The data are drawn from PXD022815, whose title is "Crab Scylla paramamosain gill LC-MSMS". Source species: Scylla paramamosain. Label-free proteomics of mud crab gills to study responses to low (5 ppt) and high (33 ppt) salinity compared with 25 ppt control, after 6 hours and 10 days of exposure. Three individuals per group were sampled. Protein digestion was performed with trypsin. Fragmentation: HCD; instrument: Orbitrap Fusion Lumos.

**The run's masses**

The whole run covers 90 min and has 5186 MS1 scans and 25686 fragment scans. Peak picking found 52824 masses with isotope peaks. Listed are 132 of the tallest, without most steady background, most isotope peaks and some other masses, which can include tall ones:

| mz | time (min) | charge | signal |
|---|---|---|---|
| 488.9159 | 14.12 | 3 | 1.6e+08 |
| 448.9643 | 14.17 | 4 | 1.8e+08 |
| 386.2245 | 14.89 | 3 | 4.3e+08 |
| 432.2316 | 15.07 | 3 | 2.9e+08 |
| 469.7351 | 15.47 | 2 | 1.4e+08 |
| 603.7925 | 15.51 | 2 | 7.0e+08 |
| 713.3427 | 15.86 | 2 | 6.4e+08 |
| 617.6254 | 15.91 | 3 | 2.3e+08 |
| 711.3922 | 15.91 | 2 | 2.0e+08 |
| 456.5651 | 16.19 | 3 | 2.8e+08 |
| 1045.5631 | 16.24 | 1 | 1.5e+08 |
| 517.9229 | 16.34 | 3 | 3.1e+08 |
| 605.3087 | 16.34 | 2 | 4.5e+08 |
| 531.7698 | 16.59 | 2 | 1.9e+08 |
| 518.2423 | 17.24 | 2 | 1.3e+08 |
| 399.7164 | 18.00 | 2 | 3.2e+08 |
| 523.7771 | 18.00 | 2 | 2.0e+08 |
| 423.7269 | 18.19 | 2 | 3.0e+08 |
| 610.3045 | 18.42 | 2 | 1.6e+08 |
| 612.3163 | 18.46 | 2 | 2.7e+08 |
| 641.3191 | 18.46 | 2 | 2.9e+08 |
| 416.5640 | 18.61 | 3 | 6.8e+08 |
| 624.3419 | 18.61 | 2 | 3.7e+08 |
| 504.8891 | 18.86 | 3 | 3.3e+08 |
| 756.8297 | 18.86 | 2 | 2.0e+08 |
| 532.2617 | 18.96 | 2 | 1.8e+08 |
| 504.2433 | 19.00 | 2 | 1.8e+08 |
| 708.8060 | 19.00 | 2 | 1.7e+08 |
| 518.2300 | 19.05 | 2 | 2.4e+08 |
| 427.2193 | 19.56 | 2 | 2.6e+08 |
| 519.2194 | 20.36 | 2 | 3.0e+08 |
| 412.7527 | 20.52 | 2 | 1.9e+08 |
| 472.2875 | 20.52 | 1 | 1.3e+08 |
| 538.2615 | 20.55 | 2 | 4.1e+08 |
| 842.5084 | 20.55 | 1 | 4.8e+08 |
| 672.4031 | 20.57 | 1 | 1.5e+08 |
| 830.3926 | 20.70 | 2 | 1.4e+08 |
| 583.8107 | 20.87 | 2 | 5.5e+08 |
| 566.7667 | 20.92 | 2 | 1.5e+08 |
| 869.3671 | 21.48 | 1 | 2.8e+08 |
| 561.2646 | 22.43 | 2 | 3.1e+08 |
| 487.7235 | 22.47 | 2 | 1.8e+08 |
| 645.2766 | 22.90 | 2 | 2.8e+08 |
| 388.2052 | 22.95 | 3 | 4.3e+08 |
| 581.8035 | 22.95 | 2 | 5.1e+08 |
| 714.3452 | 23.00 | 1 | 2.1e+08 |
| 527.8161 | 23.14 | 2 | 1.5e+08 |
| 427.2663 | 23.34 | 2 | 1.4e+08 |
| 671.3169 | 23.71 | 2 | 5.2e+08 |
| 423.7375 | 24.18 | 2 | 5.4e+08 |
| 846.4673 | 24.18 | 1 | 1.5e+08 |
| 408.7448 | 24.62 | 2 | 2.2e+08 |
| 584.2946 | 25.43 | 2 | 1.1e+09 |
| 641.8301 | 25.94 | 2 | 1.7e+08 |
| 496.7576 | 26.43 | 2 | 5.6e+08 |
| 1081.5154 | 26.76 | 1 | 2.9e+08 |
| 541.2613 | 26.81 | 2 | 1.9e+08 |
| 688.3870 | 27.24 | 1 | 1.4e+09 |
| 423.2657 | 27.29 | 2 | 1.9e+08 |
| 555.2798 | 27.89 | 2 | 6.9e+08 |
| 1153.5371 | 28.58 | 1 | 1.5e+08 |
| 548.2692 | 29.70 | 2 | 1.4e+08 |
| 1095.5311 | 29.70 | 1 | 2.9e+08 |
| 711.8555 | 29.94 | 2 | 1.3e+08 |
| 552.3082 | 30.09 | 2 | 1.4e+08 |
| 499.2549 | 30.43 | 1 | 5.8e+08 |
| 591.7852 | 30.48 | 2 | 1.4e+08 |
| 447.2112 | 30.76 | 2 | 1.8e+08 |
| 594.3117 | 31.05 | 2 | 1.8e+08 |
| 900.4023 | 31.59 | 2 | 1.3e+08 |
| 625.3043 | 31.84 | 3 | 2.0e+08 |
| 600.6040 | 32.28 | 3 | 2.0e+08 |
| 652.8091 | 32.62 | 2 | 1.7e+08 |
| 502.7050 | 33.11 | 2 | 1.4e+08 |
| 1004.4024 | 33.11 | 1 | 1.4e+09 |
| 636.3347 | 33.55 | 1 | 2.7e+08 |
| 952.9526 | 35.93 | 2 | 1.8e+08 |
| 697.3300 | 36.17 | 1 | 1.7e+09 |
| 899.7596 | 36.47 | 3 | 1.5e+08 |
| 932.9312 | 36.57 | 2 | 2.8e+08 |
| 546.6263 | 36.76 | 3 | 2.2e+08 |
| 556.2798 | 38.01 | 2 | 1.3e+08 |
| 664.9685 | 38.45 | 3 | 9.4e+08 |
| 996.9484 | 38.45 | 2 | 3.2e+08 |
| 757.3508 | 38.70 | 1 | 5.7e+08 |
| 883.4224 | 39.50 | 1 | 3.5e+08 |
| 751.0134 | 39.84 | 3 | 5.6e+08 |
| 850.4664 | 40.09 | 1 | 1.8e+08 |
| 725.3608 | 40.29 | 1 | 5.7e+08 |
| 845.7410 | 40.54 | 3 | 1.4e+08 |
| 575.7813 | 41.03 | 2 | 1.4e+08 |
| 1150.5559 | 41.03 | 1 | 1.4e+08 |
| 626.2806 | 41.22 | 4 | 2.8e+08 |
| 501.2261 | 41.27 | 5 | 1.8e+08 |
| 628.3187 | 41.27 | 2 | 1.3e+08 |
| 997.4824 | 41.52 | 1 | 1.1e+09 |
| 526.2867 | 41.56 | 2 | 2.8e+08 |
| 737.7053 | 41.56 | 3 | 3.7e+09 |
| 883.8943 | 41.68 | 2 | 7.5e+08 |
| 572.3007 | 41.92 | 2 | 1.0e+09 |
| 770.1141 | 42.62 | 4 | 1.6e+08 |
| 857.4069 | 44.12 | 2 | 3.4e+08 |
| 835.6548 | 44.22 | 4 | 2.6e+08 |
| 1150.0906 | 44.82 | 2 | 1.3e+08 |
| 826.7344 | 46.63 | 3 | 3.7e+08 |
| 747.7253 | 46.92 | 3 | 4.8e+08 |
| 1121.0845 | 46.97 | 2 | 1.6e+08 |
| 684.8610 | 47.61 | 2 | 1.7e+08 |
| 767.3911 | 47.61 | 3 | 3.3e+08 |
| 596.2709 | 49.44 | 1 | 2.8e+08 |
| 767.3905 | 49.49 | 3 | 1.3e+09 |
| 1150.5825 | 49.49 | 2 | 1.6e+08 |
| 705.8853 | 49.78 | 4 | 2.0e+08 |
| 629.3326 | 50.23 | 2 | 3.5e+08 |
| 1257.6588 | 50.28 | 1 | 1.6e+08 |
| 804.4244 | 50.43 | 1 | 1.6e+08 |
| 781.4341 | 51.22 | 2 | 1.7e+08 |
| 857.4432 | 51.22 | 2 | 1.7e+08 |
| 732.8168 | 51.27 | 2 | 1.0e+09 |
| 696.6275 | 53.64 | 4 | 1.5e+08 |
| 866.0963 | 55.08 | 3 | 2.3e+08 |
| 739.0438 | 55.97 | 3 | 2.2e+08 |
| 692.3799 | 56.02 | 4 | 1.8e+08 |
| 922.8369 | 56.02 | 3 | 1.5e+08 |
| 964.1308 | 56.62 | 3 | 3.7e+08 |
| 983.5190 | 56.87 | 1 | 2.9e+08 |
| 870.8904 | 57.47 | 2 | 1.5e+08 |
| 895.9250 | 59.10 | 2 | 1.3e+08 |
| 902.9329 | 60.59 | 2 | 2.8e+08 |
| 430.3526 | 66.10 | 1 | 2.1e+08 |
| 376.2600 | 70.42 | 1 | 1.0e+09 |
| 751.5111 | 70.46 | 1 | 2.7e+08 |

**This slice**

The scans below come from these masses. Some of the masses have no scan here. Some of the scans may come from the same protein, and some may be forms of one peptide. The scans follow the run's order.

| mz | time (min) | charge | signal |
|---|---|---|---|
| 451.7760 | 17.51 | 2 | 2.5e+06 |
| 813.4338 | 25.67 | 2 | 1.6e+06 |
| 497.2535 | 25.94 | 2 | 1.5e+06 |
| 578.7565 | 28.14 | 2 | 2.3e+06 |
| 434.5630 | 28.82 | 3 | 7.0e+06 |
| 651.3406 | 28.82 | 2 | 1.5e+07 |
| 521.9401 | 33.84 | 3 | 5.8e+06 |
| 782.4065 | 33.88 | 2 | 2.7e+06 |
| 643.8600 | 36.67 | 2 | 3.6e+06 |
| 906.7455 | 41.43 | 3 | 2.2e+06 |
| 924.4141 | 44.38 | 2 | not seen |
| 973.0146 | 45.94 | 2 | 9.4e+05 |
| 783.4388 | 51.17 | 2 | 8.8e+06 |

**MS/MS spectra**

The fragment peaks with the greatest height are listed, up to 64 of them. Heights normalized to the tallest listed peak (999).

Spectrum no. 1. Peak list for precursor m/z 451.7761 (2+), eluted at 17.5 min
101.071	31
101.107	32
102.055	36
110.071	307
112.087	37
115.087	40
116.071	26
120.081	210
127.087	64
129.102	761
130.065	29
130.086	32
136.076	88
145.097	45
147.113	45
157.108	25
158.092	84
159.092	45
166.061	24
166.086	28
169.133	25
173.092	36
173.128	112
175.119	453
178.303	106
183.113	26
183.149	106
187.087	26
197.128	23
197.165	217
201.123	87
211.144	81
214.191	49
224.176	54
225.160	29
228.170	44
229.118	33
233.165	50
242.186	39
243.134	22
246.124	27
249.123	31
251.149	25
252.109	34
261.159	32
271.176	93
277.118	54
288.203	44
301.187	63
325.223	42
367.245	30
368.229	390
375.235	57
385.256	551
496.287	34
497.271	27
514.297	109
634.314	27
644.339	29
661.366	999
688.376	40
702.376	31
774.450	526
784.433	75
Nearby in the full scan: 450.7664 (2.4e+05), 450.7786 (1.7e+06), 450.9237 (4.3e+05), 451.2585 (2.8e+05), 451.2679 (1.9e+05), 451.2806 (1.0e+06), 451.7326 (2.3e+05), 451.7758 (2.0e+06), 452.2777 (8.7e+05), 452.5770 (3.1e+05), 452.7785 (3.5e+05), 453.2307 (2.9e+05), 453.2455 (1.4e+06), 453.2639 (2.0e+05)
Assignment: KIFEPLR, probability 99%
Identified fragments:
a1 101.107
Imm-E 102.055
Imm-R-NH3 112.087
Imm-F 120.081
y1-H2O 157.108
y1-NH3 158.092
y1 175.119
internal-PL-CO 183.149
internal-PL 211.144
a2 214.191
b2-H2O 224.176
b2-NH3 225.160
internal-IF-CO 233.165
b2 242.186
internal-FE-CO 249.123
internal-IF 261.159
y2-NH3 271.176
internal-FE 277.118
y2 288.203
y3-H2O 367.245
y3-NH3 368.229
y3 385.256
y4-H2O 496.287
y4-NH3 497.271
y4 514.297
y5-NH3 644.339
y5 661.366
y6 774.450

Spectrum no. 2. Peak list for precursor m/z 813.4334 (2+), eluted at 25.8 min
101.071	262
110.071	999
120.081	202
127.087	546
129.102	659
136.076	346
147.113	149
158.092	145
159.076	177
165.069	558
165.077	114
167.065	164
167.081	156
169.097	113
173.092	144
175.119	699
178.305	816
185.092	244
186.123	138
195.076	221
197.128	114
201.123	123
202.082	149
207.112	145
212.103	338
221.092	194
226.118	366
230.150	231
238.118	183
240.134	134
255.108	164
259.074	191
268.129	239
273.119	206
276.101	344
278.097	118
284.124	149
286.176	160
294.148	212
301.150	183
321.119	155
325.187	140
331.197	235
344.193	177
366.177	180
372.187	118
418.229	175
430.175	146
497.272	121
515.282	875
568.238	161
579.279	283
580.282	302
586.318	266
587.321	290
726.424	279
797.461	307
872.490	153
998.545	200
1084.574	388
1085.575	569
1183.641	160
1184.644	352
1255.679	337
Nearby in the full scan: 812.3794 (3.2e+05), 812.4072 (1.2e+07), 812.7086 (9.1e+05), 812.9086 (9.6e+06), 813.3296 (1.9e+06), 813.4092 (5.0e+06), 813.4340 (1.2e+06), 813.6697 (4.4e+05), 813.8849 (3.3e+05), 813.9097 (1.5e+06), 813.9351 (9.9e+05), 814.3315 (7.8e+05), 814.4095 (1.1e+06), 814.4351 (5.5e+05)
Assignment: ASNVAVSAEAPQVQVR, probability 99%
Identified fragments:
Imm-Q 101.071
y1-NH3 158.092
b2 159.076
y1 175.119
b3-H2O 255.108
b3 273.119
a4 344.193
b4 372.187
y6 726.424
y7 797.461
y10 1084.574
y11 1183.641

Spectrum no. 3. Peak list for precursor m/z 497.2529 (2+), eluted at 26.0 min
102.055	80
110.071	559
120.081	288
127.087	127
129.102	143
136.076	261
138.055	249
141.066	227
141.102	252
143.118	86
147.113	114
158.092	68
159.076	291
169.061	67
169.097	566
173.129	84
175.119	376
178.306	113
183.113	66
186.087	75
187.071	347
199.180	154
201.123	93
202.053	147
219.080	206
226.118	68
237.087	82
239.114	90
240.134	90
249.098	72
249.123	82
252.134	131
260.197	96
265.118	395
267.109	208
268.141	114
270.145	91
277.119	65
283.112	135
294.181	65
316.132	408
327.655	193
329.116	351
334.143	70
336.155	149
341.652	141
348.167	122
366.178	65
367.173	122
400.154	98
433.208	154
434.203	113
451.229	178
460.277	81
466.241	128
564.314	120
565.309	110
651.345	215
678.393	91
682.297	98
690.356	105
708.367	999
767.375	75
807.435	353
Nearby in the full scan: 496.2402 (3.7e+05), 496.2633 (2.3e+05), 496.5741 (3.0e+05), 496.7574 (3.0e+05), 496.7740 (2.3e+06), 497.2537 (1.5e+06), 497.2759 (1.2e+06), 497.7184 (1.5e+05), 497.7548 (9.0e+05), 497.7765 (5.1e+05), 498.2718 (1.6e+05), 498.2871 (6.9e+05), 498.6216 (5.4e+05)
Assignment: GEVGSIFER, probability 99%
Identified fragments:
Imm-E 102.055
Imm-F 120.081
y1-NH3 158.092
a2 159.076
b2-H2O 169.061
y1 175.119
b2 187.071
y3-NH3 434.203
y3 451.229
y4 564.314
y5 651.345
y6 708.367
y7 807.435

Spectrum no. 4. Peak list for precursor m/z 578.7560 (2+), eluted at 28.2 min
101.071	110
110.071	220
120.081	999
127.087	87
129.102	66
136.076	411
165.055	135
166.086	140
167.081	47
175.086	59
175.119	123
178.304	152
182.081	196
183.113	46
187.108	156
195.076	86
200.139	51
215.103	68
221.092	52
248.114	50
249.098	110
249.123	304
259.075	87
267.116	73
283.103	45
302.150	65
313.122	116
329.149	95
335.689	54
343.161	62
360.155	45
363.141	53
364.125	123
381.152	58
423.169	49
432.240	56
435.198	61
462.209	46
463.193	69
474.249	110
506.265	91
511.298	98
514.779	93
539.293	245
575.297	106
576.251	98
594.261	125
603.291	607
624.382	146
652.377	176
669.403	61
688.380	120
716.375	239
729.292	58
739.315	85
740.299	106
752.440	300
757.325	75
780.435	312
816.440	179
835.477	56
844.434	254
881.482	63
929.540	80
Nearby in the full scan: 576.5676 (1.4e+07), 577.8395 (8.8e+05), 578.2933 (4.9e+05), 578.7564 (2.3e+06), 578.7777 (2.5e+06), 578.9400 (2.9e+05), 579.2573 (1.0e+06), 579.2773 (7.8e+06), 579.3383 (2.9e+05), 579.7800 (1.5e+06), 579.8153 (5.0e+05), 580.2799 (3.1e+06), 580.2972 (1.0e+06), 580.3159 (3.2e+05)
Assignment: QHDVNYAFY, probability 99%
Identified fragments:
a1 101.071
Imm-H 110.071
Imm-F 120.081
Imm-Y 136.076
y1 182.081
b2-H2O 248.114
b2-NH3 249.098
y2 329.149
b3-H2O 363.141
b3-NH3 364.125
b3 381.152
b4-H2O 462.209
b4-NH3 463.193
b5-H2O 576.251
b5 594.261
b6-H2O 739.315
b6-NH3 740.299
b6 757.325

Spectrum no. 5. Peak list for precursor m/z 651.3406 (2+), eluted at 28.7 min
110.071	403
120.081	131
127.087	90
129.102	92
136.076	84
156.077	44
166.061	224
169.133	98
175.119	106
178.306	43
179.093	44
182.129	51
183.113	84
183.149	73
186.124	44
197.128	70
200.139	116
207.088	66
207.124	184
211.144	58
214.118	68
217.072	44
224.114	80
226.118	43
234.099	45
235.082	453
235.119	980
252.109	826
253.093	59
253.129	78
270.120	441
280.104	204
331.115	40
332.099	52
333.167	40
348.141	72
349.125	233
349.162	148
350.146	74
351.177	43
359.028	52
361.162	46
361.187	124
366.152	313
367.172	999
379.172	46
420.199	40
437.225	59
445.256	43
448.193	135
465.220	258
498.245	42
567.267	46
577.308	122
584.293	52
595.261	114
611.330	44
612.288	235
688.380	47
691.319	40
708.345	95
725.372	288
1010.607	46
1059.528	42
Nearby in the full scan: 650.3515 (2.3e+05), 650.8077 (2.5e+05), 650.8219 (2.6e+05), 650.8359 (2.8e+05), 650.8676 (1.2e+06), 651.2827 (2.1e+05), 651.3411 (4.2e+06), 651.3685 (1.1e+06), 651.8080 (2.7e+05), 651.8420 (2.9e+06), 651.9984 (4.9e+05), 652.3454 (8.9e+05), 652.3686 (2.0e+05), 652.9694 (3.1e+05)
Assignment: NHNVFIPIPHN, probability 99%
Identified fragments:
Imm-H 110.071
Imm-F 120.081
internal-IP-CO 183.149
internal-NV-CO 186.124
internal-PH-CO 207.124
internal-IP 211.144
internal-NV 214.118
a2 224.114
b2-H2O 234.099
b2-NH3 235.082
internal-PH 235.119
b2 252.109
y2-NH3 253.093
y2 270.120
b3-H2O 348.141
b3-NH3 349.125
y3-H2O 349.162
y3-NH3 350.146
internal-HNV 351.177
internal-NVF 361.187
b3 366.152
y3 367.172
a4 437.225
internal-PIPH 445.256
b4-NH3 448.193
b4 465.220
internal-HNVF 498.245
y5 577.308
a5 584.293
b5-NH3 595.261
b5 612.288
b6-NH3 708.345
b6 725.372

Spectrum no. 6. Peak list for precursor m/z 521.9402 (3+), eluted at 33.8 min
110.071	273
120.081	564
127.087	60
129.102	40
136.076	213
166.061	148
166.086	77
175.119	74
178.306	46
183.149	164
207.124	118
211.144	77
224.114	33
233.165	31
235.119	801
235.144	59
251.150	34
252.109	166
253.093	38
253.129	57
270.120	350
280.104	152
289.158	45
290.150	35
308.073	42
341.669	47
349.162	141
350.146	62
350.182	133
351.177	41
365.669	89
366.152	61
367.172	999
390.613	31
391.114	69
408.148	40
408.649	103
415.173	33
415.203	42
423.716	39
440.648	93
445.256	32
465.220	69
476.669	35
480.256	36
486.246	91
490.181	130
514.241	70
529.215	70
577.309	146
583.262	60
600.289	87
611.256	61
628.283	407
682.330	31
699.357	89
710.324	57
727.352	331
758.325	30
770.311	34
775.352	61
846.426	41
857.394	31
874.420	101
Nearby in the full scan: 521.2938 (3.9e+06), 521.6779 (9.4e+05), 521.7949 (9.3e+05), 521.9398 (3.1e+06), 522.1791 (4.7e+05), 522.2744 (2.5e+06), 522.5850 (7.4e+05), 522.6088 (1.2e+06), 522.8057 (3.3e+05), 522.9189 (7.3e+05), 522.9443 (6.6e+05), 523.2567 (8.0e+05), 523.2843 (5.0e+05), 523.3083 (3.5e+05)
Compared with scan 5, this peptide measures about 262.13 Da heavier. Recurring here: scan 5's y2, y3 and y5. Moved by the same mass: scan 5's b2 to 514.241 (b4 here), b3 to 628.283 (b5 here), b4 to 727.352 (b6 here), b5 to 874.420 (b7 here).
Assignment: VYNHNVFIPIPHN, probability 99%
Identified fragments:
Imm-H 110.071
Imm-F 120.081
Imm-Y 136.076
internal-IP-CO 183.149
internal-PH-CO 207.124
internal-IP 211.144
internal-PH 235.119
a2 235.144
y2-H2O 252.109
y2-NH3 253.093
y2 270.120
y5²⁺ 289.158
y3-H2O 349.162
y3-NH3 350.146
internal-HNV 351.177
internal-NHN 366.152
y3 367.172
internal-YNH 415.173
internal-PIPH 445.256
internal-NHNV 465.220
y4 480.256
a4 486.246
b4 514.241
internal-YNHN 529.215
y5 577.309
a5 600.289
b5-NH3 611.256
b5 628.283
a6 699.357
b6-NH3 710.324
b6 727.352
a7 846.426
b7-NH3 857.394
b7 874.420

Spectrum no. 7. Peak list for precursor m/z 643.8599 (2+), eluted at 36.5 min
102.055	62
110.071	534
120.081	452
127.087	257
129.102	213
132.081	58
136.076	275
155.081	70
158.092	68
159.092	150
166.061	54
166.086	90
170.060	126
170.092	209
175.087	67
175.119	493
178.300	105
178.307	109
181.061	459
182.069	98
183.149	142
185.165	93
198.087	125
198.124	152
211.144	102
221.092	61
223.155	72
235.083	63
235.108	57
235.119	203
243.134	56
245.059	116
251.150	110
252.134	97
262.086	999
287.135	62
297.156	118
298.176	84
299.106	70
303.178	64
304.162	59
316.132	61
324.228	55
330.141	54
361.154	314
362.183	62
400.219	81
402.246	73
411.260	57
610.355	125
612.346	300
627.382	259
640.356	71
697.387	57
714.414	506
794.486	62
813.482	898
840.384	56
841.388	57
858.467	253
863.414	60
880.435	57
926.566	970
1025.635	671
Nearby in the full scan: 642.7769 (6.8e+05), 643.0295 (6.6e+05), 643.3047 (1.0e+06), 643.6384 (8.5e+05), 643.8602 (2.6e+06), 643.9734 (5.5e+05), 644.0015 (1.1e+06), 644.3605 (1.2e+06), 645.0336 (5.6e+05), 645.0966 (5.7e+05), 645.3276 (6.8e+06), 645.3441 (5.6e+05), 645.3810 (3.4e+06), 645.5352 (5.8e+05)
Assignment: NM[Oxidation]VIVSPILER, probability 99%
Identified fragments:
Imm-E 102.055
y1-NH3 158.092
y1 175.119
internal-PI-CO 183.149
b2-CH4SO 198.087
internal-PI 211.144
internal-LE 243.134
b2-NH3 245.059
b2 262.086
y2-NH3 287.135
b3-CH4SO 297.156
internal-SPI 298.176
y2 304.162
internal-PIL 324.228
b3 361.154
y3-NH3 400.219
internal-SPIL 411.260
y5-NH3 610.355
y5 627.382
y6-NH3 697.387
y6 714.414
y7 813.482
y8 926.566
y9 1025.635

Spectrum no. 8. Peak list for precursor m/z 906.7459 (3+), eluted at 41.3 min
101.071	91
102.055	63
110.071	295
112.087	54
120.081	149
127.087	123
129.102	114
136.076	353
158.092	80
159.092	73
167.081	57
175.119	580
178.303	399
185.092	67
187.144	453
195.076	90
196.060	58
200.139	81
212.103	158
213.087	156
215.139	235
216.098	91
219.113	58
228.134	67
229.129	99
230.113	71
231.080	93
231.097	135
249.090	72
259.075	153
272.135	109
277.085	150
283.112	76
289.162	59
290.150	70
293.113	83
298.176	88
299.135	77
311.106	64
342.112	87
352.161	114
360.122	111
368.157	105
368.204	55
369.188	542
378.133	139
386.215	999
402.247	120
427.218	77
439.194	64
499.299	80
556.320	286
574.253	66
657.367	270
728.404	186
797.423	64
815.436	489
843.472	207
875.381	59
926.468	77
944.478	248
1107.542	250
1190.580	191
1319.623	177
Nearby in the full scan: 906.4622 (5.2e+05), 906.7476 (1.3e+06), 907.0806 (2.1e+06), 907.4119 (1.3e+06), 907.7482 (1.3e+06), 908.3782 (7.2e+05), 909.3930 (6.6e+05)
Assignment: TLTEM[Oxidation]TEASQNLEM[Oxidation]YESATGIPNR, probability 90%
Identified fragments:
Imm-Q 101.071
Imm-E 102.055
Imm-R-NH3 112.087
Imm-Y 136.076
y1-NH3 158.092
y1 175.119
a2 187.144
internal-NL-CO 200.139
internal-PN 212.103
internal-TE-H2O 213.087
b2 215.139
internal-SQ 216.098
internal-NL 228.134
internal-ATG 230.113
internal-M[Oxidation]T-H2O 231.080
internal-TE 231.097
internal-M[Oxidation]T 249.090
internal-EM[Oxidation]-H2O 259.075
y2-NH3 272.135
internal-EM[Oxidation] 277.085
internal-M[Oxidation]Y-CO 283.112
y2 289.162
internal-YE 293.113
b3-H2O 298.176
internal-M[Oxidation]Y 311.106
internal-TEM[Oxidation]-H2O 360.122
y3-H2O 368.204
y3-NH3 369.188
internal-TEM[Oxidation] 378.133
y3 386.215
b4-H2O 427.218
y4 499.299
y5 556.320
b5-H2O 574.253
y6 657.367
y7 728.404
y8-H2O 797.423
y8 815.436
b8-H2O 875.381
y9-H2O 926.468
y9 944.478
y10 1107.542
y11-CH4SO 1190.580
y12-CH4SO 1319.623

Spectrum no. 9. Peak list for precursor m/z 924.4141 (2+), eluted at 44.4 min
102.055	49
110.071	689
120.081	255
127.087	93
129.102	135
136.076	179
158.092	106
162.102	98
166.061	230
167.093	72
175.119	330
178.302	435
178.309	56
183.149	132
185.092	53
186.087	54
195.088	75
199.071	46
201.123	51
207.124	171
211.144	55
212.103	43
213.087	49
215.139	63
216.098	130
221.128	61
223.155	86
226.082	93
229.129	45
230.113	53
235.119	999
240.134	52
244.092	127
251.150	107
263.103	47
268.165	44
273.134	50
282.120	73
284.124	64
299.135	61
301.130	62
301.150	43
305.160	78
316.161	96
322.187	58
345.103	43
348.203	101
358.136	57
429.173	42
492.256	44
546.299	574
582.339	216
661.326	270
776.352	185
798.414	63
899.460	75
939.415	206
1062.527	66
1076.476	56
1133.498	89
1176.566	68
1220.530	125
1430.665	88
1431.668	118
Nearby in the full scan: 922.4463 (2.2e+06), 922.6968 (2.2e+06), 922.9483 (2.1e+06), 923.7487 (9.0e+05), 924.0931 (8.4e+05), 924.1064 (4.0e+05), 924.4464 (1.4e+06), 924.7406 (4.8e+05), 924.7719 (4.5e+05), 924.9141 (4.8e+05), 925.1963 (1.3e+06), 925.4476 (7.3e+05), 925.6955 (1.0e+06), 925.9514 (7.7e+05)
Assignment: NENANENYTTDFIFR, probability 99%
Identified fragments:
Imm-E 102.055
Imm-F 120.081
Imm-Y 136.076
y1-NH3 158.092
y1 175.119
a2 216.098
b2-H2O 226.082
b2 244.092
y2-NH3 305.160
y2 322.187
b3 358.136
b4 429.173
y4 582.339
y6 798.414
y7 899.460
y8 1062.527
y9 1176.566

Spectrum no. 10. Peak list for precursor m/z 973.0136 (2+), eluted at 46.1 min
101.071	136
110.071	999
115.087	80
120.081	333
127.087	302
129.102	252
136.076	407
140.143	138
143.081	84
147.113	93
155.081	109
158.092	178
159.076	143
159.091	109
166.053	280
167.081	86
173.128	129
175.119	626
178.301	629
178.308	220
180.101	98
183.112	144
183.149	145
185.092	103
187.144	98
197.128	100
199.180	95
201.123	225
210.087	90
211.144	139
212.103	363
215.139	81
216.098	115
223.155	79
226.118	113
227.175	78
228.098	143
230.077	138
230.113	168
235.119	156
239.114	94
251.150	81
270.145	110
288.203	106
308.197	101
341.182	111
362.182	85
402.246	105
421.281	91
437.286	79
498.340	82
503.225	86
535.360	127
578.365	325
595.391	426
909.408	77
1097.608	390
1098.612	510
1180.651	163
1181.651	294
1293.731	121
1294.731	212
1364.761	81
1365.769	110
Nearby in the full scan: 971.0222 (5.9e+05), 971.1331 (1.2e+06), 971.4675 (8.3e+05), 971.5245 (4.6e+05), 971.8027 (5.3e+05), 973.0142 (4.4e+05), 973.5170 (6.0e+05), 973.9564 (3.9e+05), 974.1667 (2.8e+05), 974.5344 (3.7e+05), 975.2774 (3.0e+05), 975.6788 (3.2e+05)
Assignment: ASSLSAAIM[Oxidation]PNYQPPIIR, probability 85%; alternatively something unlisted, probability 15%
Identified fragments:
Imm-Q 101.071
Imm-Y 136.076
y1-NH3 158.092
b2 159.076
y1 175.119
internal-SAA-H2O 212.103
b3-H2O 228.098
internal-SAA 230.113
y2 288.203
internal-PPI 308.197
b4-H2O 341.182
internal-PPII 421.281
y4 498.340
internal-PNYQ 503.225
y5-NH3 578.365
y5 595.391
y9 1097.608
y9 13C 1098.612
y10-CH4SO 1180.651
y11-CH4SO 1293.731
y12-CH4SO 1364.761
y12-CH4SO 13C 1365.769

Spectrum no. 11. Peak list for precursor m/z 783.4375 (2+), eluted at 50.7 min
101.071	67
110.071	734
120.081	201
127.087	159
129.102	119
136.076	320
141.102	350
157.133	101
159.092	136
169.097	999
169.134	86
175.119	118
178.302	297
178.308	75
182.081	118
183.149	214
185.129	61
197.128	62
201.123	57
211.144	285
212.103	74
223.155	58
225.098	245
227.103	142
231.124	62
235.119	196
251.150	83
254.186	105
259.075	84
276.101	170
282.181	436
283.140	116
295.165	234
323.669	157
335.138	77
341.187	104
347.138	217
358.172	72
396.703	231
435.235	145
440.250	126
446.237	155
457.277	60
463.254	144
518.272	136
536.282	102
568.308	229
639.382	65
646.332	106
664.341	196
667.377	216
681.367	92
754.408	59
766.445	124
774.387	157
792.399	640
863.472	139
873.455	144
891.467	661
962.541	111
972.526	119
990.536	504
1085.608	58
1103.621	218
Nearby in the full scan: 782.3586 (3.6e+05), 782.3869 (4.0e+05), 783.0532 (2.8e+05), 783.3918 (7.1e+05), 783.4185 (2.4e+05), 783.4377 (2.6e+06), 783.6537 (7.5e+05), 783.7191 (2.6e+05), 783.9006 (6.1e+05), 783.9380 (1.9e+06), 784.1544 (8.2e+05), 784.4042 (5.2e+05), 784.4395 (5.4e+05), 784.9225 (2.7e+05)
Assignment: HSPLTQQVVLPAIY, probability 99%
Identified fragments:
Imm-Q 101.071
Imm-H 110.071
Imm-Y 136.076
internal-PA-CO 141.102
internal-AI-CO 157.133
internal-PA 169.097
y1 182.081
internal-PL-CO 183.149
internal-AI 185.129
internal-PL 211.144
b2 225.098
internal-LPA 282.181
y2 295.165
internal-TQQ 358.172
b7²⁺ 396.703
b4 435.235
internal-PLTQ 440.250
b8²⁺ 446.237
y4 463.254
b5-H2O 518.272
b5 536.282
internal-PLTQQ 568.308
b6-H2O 646.332
b6 664.341
internal-PLTQQV 667.377
b7-H2O 774.387
b7 792.399
a8 863.472
b8-H2O 873.455
b8 891.467
a9 962.541
b9-H2O 972.526
b9 990.536
b10-H2O 1085.608
b10 1103.621

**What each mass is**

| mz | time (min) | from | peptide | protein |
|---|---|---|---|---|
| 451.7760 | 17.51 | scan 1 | KIFEPLR | a variant or close relative of Cryptocyanin (A0AAW0UDB6) |
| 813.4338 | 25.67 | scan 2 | ASNVAVSAEAPQVQVR | Dolichyl-diphosphooligosaccharide--protein glycosyltransferase subunit 2 (A0AAW0V0E2) |
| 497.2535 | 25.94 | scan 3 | GEVGSIFER | Dolichyl-diphosphooligosaccharide--protein glycosyltransferase subunit 2 (A0AAW0V0E2) |
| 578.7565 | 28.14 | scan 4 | QHDVNYAFY | a variant or close relative of Cryptocyanin (A0AAW0UDB6) |
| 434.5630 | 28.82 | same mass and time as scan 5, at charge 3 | NHNVFIPIPHN | a variant or close relative of Cryptocyanin (A0AAW0UDB6) |
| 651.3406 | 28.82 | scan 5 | NHNVFIPIPHN | a variant or close relative of Cryptocyanin (A0AAW0UDB6) |
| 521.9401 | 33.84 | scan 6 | VYNHNVFIPIPHN | a variant or close relative of Cryptocyanin (A0AAW0UDB6) |
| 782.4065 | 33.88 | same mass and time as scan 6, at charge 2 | VYNHNVFIPIPHN | a variant or close relative of Cryptocyanin (A0AAW0UDB6) |
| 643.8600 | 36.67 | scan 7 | NM[Oxidation]VIVSPILER | Beta-ureidopropionase (A0AAW0U8Z0) |
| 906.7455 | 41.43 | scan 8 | TLTEM[Oxidation]TEASQNLEM[Oxidation]YESATGIPNR | a variant or close relative of Cryptocyanin (A0AAW0UDB6) |
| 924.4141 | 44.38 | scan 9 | NENANENYTTDFIFR | ATP-dependent 6-phosphofructokinase (A0AAW0UUZ1) |
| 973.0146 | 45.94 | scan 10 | ASSLSAAIM[Oxidation]PNYQPPIIR | Beta-ureidopropionase (A0AAW0U8Z0) |
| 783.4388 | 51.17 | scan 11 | HSPLTQQVVLPAIY | a variant or close relative of Cryptocyanin (A0AAW0UDB6) |

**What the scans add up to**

- Scans 1, 4, 5, 6, 8 and 11: 6 peptides of Cryptocyanin (O3P69_003805, A0AAW0UDB6) or of its close relatives.
- Scans 2 and 3: 2 peptides of Dolichyl-diphosphooligosaccharide--protein glycosyltransferase subunit 2 (O3P69_001945, A0AAW0V0E2). These scans cover residues 170-178 and 271-286 of its 652 residues.
- Scans 7 and 10: 2 peptides of Beta-ureidopropionase (O3P69_006202, A0AAW0U8Z0). These scans cover residues 158-168 and 365-382 of its 385 residues.